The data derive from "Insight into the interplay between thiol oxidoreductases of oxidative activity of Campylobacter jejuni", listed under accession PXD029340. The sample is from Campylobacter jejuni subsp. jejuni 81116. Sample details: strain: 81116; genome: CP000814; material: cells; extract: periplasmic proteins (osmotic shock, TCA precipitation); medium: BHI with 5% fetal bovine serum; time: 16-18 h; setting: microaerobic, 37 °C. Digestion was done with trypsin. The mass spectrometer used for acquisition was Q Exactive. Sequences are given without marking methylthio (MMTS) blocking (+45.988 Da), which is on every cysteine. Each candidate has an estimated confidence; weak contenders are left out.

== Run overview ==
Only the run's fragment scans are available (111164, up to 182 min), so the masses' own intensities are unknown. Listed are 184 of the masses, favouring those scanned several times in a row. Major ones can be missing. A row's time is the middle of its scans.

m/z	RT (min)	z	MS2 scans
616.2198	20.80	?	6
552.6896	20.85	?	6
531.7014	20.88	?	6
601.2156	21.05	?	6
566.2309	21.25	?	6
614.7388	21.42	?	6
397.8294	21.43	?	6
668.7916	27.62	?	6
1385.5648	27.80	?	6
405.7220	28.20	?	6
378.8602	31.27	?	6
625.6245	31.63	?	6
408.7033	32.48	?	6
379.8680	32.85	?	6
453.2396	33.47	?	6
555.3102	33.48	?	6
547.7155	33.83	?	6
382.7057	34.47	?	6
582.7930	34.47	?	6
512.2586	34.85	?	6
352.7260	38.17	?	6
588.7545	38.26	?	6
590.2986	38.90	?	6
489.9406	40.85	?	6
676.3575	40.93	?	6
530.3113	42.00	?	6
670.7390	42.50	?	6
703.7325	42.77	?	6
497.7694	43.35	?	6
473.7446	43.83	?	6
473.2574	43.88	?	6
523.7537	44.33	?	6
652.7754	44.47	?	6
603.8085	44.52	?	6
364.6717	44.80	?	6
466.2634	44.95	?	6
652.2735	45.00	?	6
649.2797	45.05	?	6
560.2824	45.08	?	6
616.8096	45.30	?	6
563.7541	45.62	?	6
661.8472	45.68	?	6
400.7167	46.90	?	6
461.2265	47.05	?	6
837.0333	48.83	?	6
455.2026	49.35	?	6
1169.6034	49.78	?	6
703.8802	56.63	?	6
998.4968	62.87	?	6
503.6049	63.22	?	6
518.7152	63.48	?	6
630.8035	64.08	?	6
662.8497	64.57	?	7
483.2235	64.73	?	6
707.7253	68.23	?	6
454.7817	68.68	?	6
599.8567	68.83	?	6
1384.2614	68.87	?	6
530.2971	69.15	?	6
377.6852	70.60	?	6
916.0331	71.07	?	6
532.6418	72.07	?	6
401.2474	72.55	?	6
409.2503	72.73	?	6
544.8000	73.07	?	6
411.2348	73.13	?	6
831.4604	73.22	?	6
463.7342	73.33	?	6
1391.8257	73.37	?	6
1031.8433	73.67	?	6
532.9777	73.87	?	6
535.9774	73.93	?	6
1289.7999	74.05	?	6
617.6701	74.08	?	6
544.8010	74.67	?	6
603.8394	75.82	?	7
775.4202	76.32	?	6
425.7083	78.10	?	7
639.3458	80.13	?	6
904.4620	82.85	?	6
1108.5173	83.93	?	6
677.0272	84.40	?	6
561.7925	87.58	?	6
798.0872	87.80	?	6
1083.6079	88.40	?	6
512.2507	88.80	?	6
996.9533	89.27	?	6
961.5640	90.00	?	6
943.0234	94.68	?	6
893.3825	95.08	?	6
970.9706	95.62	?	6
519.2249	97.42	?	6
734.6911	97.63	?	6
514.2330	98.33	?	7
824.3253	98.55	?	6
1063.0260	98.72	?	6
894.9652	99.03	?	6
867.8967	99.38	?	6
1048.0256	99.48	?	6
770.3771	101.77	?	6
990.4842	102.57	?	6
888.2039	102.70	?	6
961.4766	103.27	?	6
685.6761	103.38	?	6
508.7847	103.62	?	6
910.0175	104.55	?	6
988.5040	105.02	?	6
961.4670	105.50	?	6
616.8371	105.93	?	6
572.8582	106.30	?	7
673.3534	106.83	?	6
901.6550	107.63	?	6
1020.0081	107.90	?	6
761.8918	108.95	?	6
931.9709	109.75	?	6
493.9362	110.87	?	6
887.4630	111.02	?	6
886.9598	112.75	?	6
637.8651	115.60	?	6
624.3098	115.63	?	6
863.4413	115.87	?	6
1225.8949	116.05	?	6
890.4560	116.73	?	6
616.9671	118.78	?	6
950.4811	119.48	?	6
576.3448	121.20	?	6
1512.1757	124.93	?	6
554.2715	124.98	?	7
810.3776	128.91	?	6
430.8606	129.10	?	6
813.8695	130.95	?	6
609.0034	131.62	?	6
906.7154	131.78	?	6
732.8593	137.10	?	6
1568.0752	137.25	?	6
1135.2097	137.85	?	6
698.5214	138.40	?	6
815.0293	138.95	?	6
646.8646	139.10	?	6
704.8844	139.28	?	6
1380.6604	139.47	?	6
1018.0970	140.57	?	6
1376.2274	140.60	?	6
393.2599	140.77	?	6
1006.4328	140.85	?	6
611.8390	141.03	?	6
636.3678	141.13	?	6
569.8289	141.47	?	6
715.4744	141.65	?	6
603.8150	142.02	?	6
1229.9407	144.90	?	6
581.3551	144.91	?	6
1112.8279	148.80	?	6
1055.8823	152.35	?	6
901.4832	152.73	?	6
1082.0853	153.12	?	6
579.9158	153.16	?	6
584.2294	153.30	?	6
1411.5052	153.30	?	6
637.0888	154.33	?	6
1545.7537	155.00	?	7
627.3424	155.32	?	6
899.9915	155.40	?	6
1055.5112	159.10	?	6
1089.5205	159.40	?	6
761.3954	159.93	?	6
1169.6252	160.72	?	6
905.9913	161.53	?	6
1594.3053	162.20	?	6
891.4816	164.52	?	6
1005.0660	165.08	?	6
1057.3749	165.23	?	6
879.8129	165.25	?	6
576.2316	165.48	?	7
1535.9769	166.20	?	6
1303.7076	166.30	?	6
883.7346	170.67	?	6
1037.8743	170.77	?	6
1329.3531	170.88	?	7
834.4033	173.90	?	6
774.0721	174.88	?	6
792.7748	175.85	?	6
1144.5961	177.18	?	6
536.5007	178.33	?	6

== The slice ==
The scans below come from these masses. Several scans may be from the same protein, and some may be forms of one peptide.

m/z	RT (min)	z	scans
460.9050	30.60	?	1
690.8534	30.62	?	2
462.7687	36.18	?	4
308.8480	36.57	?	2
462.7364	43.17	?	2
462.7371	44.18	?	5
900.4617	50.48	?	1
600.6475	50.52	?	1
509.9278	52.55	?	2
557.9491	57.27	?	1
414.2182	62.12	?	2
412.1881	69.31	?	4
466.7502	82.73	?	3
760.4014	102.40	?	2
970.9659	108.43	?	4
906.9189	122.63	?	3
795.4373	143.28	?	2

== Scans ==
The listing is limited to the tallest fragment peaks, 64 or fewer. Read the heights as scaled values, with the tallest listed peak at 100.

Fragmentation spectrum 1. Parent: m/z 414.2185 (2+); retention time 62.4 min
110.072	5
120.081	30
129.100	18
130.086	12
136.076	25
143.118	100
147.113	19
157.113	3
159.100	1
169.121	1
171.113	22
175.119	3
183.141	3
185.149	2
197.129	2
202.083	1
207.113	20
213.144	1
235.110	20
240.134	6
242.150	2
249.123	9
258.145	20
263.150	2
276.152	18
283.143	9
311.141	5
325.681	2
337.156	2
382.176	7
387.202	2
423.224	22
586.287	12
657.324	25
First choice: GLAYFEK
Posterior probability: 0.99
Source protein: trimethylamine-N-oxide reductase (A0Y03_06175, A0A5Z1K012)
Annotation:
147.113,y1
276.152,y2
423.224,y3
586.287,y4
657.324,y5
171.113,b2
242.150,b3
130.086,y1-NH3
258.145,y2-H2O
387.202,b4-H2O
143.118,a2
207.113,AY-CO internal
235.110,AY internal
283.143,YF-CO internal
311.141,YF internal
382.176,AYF internal
120.081,imm. F
136.076,imm. Y

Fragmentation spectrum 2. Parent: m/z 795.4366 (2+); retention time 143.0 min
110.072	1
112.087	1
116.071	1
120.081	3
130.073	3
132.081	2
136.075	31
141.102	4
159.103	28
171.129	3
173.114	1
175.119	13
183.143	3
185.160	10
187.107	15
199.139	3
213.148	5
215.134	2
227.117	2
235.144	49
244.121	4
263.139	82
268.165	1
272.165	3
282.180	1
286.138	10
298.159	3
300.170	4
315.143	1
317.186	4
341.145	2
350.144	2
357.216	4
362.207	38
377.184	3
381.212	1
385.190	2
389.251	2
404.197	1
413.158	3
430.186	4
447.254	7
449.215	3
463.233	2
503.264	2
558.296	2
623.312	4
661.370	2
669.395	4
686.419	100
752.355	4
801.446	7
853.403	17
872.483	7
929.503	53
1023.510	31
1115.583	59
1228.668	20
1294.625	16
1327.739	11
First choice: YVVIWGADPLSTLR
Posterior probability: 0.99
Source protein: trimethylamine-N-oxide reductase (A0Y03_06175, A0A5Z1K012)
Annotation:
175.119,y1
389.251,y3
686.419,y6
801.446,y7
872.483,y8
929.503,y9
1115.583,y10
558.296,y10^2
1228.668,y11
1327.739,y12
263.139,b2
362.207,b3
661.370,b5
669.395,y6-NH3
235.144,a2
300.170,IW internal
315.143,WGA internal
341.145,GADP internal
112.087,imm. R-NH3
136.075,imm. Y

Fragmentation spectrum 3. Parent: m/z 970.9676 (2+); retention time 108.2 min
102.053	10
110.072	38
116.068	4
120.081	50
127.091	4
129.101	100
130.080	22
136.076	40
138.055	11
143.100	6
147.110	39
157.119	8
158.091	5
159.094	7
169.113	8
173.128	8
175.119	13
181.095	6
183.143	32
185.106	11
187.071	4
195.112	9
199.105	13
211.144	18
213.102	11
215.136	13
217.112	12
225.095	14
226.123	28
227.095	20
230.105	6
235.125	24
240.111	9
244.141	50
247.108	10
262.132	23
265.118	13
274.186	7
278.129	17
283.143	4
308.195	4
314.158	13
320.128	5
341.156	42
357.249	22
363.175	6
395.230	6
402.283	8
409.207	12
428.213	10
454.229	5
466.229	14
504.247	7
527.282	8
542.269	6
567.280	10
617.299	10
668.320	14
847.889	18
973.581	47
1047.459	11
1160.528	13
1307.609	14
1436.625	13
First choice: KVNYEFLDTYTTGFDK
Posterior probability: 0.90
Source protein: trimethylamine-N-oxide reductase (A0Y03_06175, A0A5Z1K012)
Annotation:
409.207,y3
466.229,y4
567.280,y5
668.320,y6
1047.459,y9
1160.528,y10
1307.609,y11
129.101,y1-H2O
211.144,b2-NH3
617.299,b5-NH3
120.081,imm. F
136.076,imm. Y

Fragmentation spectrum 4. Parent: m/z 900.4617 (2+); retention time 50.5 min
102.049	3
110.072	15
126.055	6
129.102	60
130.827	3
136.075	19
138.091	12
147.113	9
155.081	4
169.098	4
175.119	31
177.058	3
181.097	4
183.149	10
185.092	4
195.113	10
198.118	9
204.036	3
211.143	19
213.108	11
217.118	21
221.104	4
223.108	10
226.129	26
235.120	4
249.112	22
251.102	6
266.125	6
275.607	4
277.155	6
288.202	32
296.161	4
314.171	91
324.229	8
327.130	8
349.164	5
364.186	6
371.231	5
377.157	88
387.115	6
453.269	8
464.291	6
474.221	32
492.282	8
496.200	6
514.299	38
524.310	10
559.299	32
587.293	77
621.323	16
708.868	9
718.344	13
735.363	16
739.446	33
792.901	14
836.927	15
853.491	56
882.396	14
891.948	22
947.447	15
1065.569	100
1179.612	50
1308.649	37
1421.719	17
First choice: KSYLENPDNPKPELR
Posterior probability: 0.90
Source protein: trimethylamine-N-oxide reductase (A0Y03_06175, A0A5Z1K012)
Annotation:
175.119,y1
288.202,y2
514.299,y4
739.446,y6
853.491,y7
1065.569,y9
1179.612,y10
1308.649,y11
1421.719,y12
792.901,y13^2
492.282,b4
621.323,b5
735.363,b6
947.447,b8
474.221,b8^2
718.344,b6-NH3
891.948,prec-NH3^2
223.108,SY-CO internal
251.102,SY internal
277.155,YL internal
327.130,NPD internal
364.186,SYL internal
136.075,imm. Y

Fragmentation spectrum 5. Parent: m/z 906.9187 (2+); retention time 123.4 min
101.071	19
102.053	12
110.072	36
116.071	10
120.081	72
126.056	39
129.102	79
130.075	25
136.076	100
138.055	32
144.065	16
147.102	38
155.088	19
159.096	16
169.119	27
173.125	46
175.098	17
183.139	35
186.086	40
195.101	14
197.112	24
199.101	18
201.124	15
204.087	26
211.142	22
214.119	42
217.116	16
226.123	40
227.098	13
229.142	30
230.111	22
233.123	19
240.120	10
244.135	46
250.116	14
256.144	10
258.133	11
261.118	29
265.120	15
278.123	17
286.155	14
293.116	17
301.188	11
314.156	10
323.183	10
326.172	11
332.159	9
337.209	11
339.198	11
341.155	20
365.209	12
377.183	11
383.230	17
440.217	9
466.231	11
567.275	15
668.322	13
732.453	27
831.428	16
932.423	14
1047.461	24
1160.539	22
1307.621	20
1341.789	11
Against scan 3, the neutral mass is about 128.10 Da lighter. Recurring here: scan 3's y4, y5, y6, y9, y10 and y11.
First choice: VNYEFLDTYTTGFDK
Posterior probability: 0.99
Source protein: trimethylamine-N-oxide reductase (A0Y03_06175, A0A5Z1K012)
Annotation:
466.231,y4
567.275,y5
668.322,y6
932.423,y8
1047.461,y9
1160.539,y10
1307.621,y11
214.119,b2
377.183,b3
129.102,y1-H2O
102.053,imm. E
120.081,imm. F
136.076,imm. Y

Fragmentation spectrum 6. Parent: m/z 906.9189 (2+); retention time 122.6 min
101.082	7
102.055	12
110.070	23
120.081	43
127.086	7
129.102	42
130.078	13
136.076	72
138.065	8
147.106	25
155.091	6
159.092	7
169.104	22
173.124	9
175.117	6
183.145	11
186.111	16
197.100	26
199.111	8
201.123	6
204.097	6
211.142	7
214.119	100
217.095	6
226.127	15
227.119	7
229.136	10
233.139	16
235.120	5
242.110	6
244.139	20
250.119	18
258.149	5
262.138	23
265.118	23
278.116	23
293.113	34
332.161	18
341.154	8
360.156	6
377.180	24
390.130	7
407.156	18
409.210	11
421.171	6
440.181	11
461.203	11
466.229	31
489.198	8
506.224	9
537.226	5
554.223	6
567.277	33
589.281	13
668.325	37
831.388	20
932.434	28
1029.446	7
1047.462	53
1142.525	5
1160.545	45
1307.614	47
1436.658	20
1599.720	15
Same precursor as scan 5. Shared peaks include scan 5's b3, y4, y5, y6, y8, y9, y10 and y11.
First choice: VNYEFLDTYTTGFDK
Posterior probability: 0.99
Source protein: trimethylamine-N-oxide reductase (A0Y03_06175, A0A5Z1K012)
Annotation:
262.138,y2
409.210,y3
466.229,y4
567.277,y5
668.325,y6
831.388,y7
932.434,y8
1047.462,y9
1160.545,y10
1307.614,y11
1436.658,y12
1599.720,y13
214.119,b2
377.180,b3
506.224,b4
129.102,y1-H2O
1029.446,y9-H2O
1142.525,y10-H2O
360.156,b3-NH3
489.198,b4-NH3
265.118,TY internal
293.113,YE internal
407.156,NYE internal
421.171,TGFD internal
440.181,YEF internal
554.223,NYEF internal
102.055,imm. E
120.081,imm. F
136.076,imm. Y

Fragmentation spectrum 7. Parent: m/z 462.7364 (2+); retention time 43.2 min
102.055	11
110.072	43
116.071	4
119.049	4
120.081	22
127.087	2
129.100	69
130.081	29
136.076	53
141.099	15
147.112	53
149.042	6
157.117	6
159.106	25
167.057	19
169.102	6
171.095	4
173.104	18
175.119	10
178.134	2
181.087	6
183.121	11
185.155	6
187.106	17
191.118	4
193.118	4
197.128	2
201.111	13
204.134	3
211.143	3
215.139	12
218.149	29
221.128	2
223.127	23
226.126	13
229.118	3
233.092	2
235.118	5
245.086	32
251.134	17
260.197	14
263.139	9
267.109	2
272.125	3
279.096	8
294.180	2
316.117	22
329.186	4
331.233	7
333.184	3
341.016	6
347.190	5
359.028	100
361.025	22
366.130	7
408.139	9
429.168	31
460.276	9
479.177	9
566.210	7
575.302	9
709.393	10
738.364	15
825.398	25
First choice: VSYDEAIK
Posterior probability: 0.99
Source protein: trimethylamine-N-oxide reductase (A0Y03_06175, A0A5Z1K012)
Annotation:
147.112,y1
260.197,y2
331.233,y3
460.276,y4
575.302,y5
738.364,y6
825.398,y7
187.106,b2
366.130,SYD internal
408.139,YDE internal
479.177,YDEA internal
102.055,imm. E
136.076,imm. Y

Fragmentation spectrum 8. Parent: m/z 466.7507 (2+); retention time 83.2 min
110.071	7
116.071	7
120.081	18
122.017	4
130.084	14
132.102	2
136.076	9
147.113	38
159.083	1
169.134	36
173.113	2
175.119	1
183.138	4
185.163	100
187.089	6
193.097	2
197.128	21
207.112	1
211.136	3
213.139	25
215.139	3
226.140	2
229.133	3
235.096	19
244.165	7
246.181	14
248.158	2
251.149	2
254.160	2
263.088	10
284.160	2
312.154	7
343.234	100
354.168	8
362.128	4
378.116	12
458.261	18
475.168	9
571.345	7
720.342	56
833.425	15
First choice: VICIDPVK
Posterior probability: 0.99
Source protein: trimethylamine-N-oxide reductase (A0Y03_06175, A0A5Z1K012)
Annotation:
147.113,y1
246.181,y2
343.234,y3
458.261,y4
571.345,y5
720.342,y6
833.425,y7
130.084,y1-NH3
185.163,a2
169.134,PV-CO internal
197.128,PV internal
235.096,IC-CO internal
263.088,IC internal
312.154,DPV internal
378.116,CID internal
475.168,CIDP internal

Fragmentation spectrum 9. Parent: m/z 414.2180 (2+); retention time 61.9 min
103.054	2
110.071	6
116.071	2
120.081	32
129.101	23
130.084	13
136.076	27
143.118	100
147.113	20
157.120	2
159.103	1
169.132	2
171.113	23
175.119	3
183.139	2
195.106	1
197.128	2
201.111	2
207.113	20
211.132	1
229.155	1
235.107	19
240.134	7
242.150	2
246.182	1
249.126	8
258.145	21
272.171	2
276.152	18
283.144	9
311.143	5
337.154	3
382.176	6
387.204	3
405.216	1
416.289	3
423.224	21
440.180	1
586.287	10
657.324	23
The same precursor as scan 1. Recurring here: that scan's b2, b3, y1, y2, y3, y4 and y5.
First choice: GLAYFEK
Posterior probability: 0.98
Source protein: trimethylamine-N-oxide reductase (A0Y03_06175, A0A5Z1K012)
Annotation:
147.113,y1
276.152,y2
423.224,y3
586.287,y4
657.324,y5
171.113,b2
242.150,b3
405.216,b4
129.101,y1-H2O
130.084,y1-NH3
258.145,y2-H2O
387.204,b4-H2O
143.118,a2
207.113,AY-CO internal
235.107,AY internal
382.176,AYF internal
440.180,YFE internal
120.081,imm. F
136.076,imm. Y

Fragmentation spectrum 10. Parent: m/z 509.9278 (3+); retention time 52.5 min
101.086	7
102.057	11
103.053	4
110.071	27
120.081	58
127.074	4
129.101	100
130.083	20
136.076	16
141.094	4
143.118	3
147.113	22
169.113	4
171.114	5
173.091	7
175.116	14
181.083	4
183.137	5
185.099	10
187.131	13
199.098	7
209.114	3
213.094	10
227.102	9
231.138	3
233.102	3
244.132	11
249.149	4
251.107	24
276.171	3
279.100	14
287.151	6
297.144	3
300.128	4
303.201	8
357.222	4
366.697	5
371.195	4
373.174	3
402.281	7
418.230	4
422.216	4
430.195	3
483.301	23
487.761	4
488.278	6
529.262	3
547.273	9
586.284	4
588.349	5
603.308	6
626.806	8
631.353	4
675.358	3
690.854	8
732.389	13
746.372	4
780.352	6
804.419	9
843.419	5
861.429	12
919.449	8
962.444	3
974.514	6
First choice: FKDYLEGKEDGVK
Posterior probability: 0.99
Source protein: trimethylamine-N-oxide reductase (A0Y03_06175, A0A5Z1K012)
Annotation:
147.113,y1
303.201,y3
418.230,y4
547.273,y5
732.389,y7
366.697,y7^2
861.429,y8
974.514,y9
487.761,y9^2
626.806,y11^2
690.854,y12^2
276.171,b2
129.101,y1-H2O
529.262,y5-H2O
843.419,y8-H2O
422.216,y8-H2O^2
373.174,KED internal
430.195,GKED internal
120.081,imm. F
136.076,imm. Y

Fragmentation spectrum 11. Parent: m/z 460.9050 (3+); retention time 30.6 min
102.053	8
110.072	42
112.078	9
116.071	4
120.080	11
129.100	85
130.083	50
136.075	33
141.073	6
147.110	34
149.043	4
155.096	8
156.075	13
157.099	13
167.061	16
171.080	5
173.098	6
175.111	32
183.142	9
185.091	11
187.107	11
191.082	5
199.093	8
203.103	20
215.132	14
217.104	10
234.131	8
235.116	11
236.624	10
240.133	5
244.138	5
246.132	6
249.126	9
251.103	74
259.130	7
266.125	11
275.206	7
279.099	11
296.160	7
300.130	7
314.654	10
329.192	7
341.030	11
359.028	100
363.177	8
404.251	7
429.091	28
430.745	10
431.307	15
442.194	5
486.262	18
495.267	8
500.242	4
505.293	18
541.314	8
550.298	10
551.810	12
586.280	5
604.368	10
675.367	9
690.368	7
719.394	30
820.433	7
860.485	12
First choice: DYLEGKEDGVKK
Posterior probability: 0.99
Source protein: trimethylamine-N-oxide reductase (A0Y03_06175, A0A5Z1K012)
Annotation:
147.110,y1
275.206,y2
675.367,y6
860.485,y8
430.745,y8^2
495.267,y9^2
551.810,y10^2
279.099,b2
129.100,y1-H2O
486.262,y9-H2O^2
251.103,a2
136.075,imm. Y

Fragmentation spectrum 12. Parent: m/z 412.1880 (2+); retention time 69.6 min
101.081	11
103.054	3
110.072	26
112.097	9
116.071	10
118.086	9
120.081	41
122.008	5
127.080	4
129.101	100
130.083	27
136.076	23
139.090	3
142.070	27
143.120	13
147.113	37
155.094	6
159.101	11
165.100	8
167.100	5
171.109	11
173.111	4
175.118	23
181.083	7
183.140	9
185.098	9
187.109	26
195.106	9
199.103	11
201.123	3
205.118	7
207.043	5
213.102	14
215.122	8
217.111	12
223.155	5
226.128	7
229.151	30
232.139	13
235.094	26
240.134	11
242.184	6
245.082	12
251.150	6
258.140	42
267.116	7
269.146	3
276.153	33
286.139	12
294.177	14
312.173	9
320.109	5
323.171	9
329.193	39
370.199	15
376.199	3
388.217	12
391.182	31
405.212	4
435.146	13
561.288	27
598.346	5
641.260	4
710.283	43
First choice: ICGIDEK
Posterior probability: 0.99
Source protein: trimethylamine-N-oxide reductase (A0Y03_06175, A0A5Z1K012)
Annotation:
147.113,y1
276.153,y2
391.182,y3
561.288,y5
710.283,y6
320.109,b3
129.101,y1-H2O
235.094,a2
286.139,GID internal

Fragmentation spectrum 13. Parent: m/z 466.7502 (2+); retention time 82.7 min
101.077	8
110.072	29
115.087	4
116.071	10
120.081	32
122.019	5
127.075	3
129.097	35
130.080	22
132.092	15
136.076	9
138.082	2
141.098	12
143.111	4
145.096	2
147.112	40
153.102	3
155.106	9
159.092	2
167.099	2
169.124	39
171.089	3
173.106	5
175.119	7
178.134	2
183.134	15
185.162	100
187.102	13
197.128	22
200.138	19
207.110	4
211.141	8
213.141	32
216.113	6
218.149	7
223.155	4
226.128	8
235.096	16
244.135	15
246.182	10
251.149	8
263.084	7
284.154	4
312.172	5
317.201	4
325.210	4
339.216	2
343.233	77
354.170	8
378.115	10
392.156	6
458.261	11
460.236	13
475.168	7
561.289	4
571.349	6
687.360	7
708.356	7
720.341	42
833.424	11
The same precursor as scan 8. Recurring here: that scan's y1, y2, y3, y4, y5, y6 and y7.
First choice: VICIDPVK
Posterior probability: 0.99
Source protein: trimethylamine-N-oxide reductase (A0Y03_06175, A0A5Z1K012)
Annotation:
147.112,y1
246.182,y2
343.233,y3
458.261,y4
571.349,y5
720.341,y6
833.424,y7
185.162,a2
378.115,CID internal
475.168,CIDP internal

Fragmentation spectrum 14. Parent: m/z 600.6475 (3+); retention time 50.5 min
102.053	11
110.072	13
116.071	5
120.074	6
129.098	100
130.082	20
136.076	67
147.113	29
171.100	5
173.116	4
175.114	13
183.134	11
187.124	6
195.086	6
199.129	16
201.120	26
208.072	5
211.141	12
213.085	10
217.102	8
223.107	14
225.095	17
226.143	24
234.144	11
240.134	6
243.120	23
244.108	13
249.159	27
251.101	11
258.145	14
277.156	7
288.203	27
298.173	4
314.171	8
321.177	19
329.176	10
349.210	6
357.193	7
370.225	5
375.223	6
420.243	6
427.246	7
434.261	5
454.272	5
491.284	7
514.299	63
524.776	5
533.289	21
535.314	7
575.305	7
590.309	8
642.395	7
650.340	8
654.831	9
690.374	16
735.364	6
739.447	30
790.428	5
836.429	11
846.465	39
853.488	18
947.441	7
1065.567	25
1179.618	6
The same neutral mass as scan 4, in a different charge state and at about the same time. Shared peaks include that scan's b6, b8, y2, y4, y6, y7, y9 and y10.
First choice: KSYLENPDNPKPELR
Posterior probability: 0.99
Source protein: trimethylamine-N-oxide reductase (A0Y03_06175, A0A5Z1K012)
Annotation:
288.203,y2
514.299,y4
642.395,y5
739.447,y6
370.225,y6^2
853.488,y7
427.246,y7^2
1065.567,y9
533.289,y9^2
1179.618,y10
590.309,y10^2
654.831,y11^2
836.429,y14^2
735.364,b6
947.441,b8
524.776,y9-NH3^2
136.076,imm. Y

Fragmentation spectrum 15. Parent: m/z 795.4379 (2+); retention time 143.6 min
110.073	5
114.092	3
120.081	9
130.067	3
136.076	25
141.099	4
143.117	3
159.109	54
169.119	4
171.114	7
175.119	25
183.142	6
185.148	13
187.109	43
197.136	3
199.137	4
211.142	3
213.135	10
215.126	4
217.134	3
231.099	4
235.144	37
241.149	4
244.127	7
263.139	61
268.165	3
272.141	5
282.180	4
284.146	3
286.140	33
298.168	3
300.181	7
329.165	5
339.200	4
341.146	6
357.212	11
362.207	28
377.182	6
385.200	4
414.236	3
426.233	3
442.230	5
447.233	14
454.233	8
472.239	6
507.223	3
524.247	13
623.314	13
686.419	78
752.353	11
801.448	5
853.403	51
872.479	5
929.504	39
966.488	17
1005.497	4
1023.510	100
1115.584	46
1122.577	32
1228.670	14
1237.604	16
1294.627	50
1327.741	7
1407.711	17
The same precursor as scan 2. The peaks in common include that scan's y1, y6, y7, y8, y9, y10, y11 and y12.
First choice: YVVIWGADPLSTLR
Posterior probability: 0.99
Source protein: trimethylamine-N-oxide reductase (A0Y03_06175, A0A5Z1K012)
Annotation:
175.119,y1
686.419,y6
801.448,y7
872.479,y8
929.504,y9
1115.584,y10
1228.670,y11
1327.741,y12
263.139,b2
362.207,b3
235.144,a2
341.146,GADP internal
136.076,imm. Y

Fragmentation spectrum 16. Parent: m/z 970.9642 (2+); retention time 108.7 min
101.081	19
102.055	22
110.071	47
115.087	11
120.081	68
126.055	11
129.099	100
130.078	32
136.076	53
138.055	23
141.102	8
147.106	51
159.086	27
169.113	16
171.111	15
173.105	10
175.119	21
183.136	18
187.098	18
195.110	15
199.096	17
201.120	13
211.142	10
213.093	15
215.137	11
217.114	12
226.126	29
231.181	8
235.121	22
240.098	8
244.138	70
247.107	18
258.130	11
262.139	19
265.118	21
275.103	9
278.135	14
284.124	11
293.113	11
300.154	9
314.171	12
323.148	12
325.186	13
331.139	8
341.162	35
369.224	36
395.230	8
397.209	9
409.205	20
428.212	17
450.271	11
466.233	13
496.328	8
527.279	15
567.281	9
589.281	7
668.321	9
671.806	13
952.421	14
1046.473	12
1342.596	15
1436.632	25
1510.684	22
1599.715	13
The same precursor as scan 3. The peaks in common include that scan's y3, y4, y5 and y6.
First choice: KVNYEFLDTYTTGFDK
Posterior probability: 0.90
Source protein: trimethylamine-N-oxide reductase (A0Y03_06175, A0A5Z1K012)
Annotation:
262.139,y2
409.205,y3
466.233,y4
567.281,y5
668.321,y6
1436.632,y12
1599.715,y13
211.142,b2-NH3
325.186,b3-NH3
102.055,imm. E
120.081,imm. F
136.076,imm. Y

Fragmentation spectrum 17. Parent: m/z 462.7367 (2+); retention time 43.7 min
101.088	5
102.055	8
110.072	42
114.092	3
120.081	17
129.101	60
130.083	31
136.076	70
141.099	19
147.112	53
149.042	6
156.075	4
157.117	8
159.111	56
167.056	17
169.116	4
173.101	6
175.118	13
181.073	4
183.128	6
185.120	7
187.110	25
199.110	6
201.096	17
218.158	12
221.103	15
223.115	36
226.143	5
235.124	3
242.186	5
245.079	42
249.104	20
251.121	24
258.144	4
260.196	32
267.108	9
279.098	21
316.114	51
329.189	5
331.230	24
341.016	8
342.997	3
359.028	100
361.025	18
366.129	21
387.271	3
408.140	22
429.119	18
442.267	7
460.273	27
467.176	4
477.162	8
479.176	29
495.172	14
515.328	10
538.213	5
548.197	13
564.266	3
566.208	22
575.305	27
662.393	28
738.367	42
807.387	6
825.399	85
Same precursor as scan 7. Shared peaks include that scan's b2, y1, y2, y3, y4, y5, y6 and y7.
First choice: VSYDEAIK
Posterior probability: 0.99
Source protein: trimethylamine-N-oxide reductase (A0Y03_06175, A0A5Z1K012)
Annotation:
147.112,y1
260.196,y2
331.230,y3
460.273,y4
575.305,y5
738.367,y6
825.399,y7
187.110,b2
129.101,y1-H2O
242.186,y2-H2O
442.267,y4-H2O
807.387,y7-H2O
159.111,a2
316.114,DEA internal
366.129,SYD internal
408.140,YDE internal
479.176,YDEA internal
495.172,SYDE internal
102.055,imm. E
136.076,imm. Y

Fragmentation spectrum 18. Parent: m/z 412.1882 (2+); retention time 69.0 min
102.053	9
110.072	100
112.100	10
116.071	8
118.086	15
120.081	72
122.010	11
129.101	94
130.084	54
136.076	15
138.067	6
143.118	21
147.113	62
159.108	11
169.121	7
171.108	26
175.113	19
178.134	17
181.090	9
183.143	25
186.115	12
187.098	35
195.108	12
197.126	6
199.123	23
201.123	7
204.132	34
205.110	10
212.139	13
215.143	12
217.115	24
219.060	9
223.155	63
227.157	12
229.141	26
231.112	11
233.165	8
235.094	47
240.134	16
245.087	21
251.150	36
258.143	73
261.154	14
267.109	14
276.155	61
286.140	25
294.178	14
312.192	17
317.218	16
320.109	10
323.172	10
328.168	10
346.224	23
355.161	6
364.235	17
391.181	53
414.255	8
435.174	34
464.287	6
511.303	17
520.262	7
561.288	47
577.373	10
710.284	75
Same precursor as scan 12. Recurring here: scan 12's b3, y1, y2, y3, y5 and y6.
First choice: ICGIDEK
Posterior probability: 0.99
Source protein: trimethylamine-N-oxide reductase (A0Y03_06175, A0A5Z1K012)
Annotation:
147.113,y1
276.155,y2
391.181,y3
561.288,y5
710.284,y6
320.109,b3
129.101,y1-H2O
130.084,y1-NH3
258.143,y2-H2O
235.094,a2
286.140,GID internal

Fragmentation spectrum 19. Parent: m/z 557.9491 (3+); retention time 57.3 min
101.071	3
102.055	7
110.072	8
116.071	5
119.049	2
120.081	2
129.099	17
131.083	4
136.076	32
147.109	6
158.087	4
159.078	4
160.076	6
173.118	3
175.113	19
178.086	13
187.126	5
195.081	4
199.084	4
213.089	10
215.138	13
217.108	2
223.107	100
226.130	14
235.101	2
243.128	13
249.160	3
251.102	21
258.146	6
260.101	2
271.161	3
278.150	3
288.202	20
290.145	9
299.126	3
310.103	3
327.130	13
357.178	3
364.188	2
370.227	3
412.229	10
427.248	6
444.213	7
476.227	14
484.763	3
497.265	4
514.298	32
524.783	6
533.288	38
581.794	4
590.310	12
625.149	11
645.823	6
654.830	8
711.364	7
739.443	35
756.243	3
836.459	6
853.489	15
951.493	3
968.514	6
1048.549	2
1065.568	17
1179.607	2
Relative to scan 4, this peptide measures about 128.08 Da lighter. Shared peaks include that scan's y2, y4, y6, y7, y9 and y10.
First choice: SYLENPDNPKPELR
Posterior probability: 0.99
Source protein: trimethylamine-N-oxide reductase (A0Y03_06175, A0A5Z1K012)
Annotation:
288.202,y2
514.298,y4
739.443,y6
370.227,y6^2
853.489,y7
427.248,y7^2
968.514,y8
484.763,y8^2
1065.568,y9
533.288,y9^2
1179.607,y10
590.310,y10^2
654.830,y11^2
251.102,b2
364.188,b3
836.459,y7-NH3
951.493,y8-NH3
1048.549,y9-NH3
581.794,y10-NH3^2
645.823,y11-H2O^2
223.107,a2
327.130,NPD internal
357.178,LEN internal
102.055,imm. E
136.076,imm. Y

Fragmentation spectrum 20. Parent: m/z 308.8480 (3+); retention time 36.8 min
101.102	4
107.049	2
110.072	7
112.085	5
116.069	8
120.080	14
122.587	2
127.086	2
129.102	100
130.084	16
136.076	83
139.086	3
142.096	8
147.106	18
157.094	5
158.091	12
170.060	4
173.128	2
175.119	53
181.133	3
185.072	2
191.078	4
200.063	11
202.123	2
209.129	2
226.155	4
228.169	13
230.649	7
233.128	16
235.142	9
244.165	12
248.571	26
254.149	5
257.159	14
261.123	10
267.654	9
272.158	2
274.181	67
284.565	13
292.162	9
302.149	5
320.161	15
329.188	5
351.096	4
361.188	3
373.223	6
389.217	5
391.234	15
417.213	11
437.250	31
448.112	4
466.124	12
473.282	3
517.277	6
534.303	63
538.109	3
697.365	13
First choice: VKYPYVR
Posterior probability: 0.90
Source protein: trimethylamine-N-oxide reductase (A0Y03_06175, A0A5Z1K012)
Annotation:
175.119,y1
437.250,y3
534.303,y4
267.654,y4^2
697.365,y5
233.128,y5^3
228.169,b2
391.234,b3
158.091,y1-NH3
257.159,y2-NH3
517.277,y4-NH3
373.223,b3-H2O
261.123,YP internal
292.162,KY internal
389.217,KYP internal
112.085,imm. R-NH3
136.076,imm. Y

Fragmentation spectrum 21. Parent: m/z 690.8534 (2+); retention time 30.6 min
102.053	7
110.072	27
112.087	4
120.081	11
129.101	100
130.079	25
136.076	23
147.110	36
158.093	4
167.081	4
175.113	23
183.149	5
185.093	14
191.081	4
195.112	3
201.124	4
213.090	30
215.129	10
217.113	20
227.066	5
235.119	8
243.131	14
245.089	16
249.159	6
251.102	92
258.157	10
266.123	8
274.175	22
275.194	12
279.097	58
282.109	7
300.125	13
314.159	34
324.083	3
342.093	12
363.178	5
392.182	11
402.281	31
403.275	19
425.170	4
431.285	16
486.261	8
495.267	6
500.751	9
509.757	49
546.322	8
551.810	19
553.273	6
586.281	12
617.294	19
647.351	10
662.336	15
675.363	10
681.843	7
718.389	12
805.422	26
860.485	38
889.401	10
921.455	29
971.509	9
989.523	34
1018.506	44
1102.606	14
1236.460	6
The same neutral mass as scan 11, at another charge and at about the same time. Shared peaks include scan 11's b2, y6, y8, y9^2 and y10^2.
First choice: DYLEGKEDGVKK
Posterior probability: 0.90
Source protein: trimethylamine-N-oxide reductase (A0Y03_06175, A0A5Z1K012)
Annotation:
546.322,y5
675.363,y6
860.485,y8
989.523,y9
495.267,y9^2
1102.606,y10
551.810,y10^2
279.097,b2
392.182,b3
129.101,y1-H2O
971.509,y9-H2O
486.261,y9-H2O^2
251.102,a2
681.843,prec-H2O^2
136.076,imm. Y

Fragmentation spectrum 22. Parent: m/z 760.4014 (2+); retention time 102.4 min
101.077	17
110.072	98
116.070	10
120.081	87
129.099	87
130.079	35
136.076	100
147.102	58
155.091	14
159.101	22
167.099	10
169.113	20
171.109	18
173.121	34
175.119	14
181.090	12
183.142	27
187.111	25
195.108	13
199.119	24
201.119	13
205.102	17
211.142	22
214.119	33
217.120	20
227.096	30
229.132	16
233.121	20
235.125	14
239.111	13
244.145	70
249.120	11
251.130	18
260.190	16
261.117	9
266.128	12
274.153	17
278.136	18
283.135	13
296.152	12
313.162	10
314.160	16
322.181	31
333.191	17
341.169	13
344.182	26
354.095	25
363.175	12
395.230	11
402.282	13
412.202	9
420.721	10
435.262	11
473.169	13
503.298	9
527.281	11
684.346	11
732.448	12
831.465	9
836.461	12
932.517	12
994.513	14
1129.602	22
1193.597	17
First choice: GGVIGGM[+15.9949]TAGSLGIWK
Posterior probability: 0.80
Source protein: trimethylamine-N-oxide reductase (A0Y03_06175, A0A5Z1K012), if the peptide is right
Annotation:
333.191,y2
503.298,y4
831.465,y8
932.517,y9
1193.597,y12
214.119,b3
1129.602,y12-CH4SO

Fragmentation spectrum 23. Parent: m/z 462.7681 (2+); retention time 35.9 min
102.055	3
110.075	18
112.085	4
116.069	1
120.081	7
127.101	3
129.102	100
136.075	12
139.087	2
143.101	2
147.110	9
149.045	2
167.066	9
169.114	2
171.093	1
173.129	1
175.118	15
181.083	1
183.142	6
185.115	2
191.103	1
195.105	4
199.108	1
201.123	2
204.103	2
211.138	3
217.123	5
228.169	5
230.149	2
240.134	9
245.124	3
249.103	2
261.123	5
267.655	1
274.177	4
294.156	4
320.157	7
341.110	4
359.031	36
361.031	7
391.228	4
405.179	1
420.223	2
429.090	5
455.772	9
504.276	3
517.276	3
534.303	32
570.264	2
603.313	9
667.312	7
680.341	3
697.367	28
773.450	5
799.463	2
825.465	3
Same neutral mass as scan 20, at another charge. Recurring here: scan 20's b2, b3, y1, y4, y4^2 and y5.
First choice: VKYPYVR
Posterior probability: 0.85
Source protein: trimethylamine-N-oxide reductase (A0Y03_06175, A0A5Z1K012)
Annotation:
175.118,y1
534.303,y4
267.655,y4^2
697.367,y5
825.465,y6
228.169,b2
391.228,b3
420.223,y3-NH3
517.276,y4-NH3
680.341,y5-NH3
136.075,imm. Y

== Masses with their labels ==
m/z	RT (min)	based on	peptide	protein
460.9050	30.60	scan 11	DYLEGKEDGVKK	trimethylamine-N-oxide reductase (A0A5Z1K012)
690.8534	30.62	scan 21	DYLEGKEDGVKK	trimethylamine-N-oxide reductase (A0A5Z1K012)
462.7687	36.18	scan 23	VKYPYVR	trimethylamine-N-oxide reductase (A0A5Z1K012)
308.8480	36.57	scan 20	VKYPYVR	trimethylamine-N-oxide reductase (A0A5Z1K012)
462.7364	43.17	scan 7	VSYDEAIK	trimethylamine-N-oxide reductase (A0A5Z1K012)
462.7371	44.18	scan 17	VSYDEAIK	trimethylamine-N-oxide reductase (A0A5Z1K012)
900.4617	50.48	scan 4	KSYLENPDNPKPELR	trimethylamine-N-oxide reductase (A0A5Z1K012)
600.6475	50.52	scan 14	KSYLENPDNPKPELR	trimethylamine-N-oxide reductase (A0A5Z1K012)
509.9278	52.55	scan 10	FKDYLEGKEDGVK	trimethylamine-N-oxide reductase (A0A5Z1K012)
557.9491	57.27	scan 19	SYLENPDNPKPELR	trimethylamine-N-oxide reductase (A0A5Z1K012)
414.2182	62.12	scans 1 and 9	GLAYFEK	trimethylamine-N-oxide reductase (A0A5Z1K012)
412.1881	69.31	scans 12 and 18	ICGIDEK	trimethylamine-N-oxide reductase (A0A5Z1K012)
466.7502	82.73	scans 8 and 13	VICIDPVK	trimethylamine-N-oxide reductase (A0A5Z1K012)
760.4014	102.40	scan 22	GGVIGGM[+15.9949]TAGSLGIWK (uncertain)	trimethylamine-N-oxide reductase (A0A5Z1K012), if the peptide is right
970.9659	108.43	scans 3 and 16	KVNYEFLDTYTTGFDK	trimethylamine-N-oxide reductase (A0A5Z1K012)
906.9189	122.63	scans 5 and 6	VNYEFLDTYTTGFDK	trimethylamine-N-oxide reductase (A0A5Z1K012)
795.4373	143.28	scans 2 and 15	YVVIWGADPLSTLR	trimethylamine-N-oxide reductase (A0A5Z1K012)

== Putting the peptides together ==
- Scans 1, 2, 3, 4, 5, 6, 7, 8, 9, 10, 11, 12, 13, 14, 15, 16, 17, 18, 19, 20, 21 and 23: 12 peptides of trimethylamine-N-oxide reductase (A0Y03_06175, A0A5Z1K012). These scans cover residues 91-112, 120-127, 216-229, 239-245, 253-260, 295-324 and 332-338 of its 838 residues. Scan 22 may belong here too.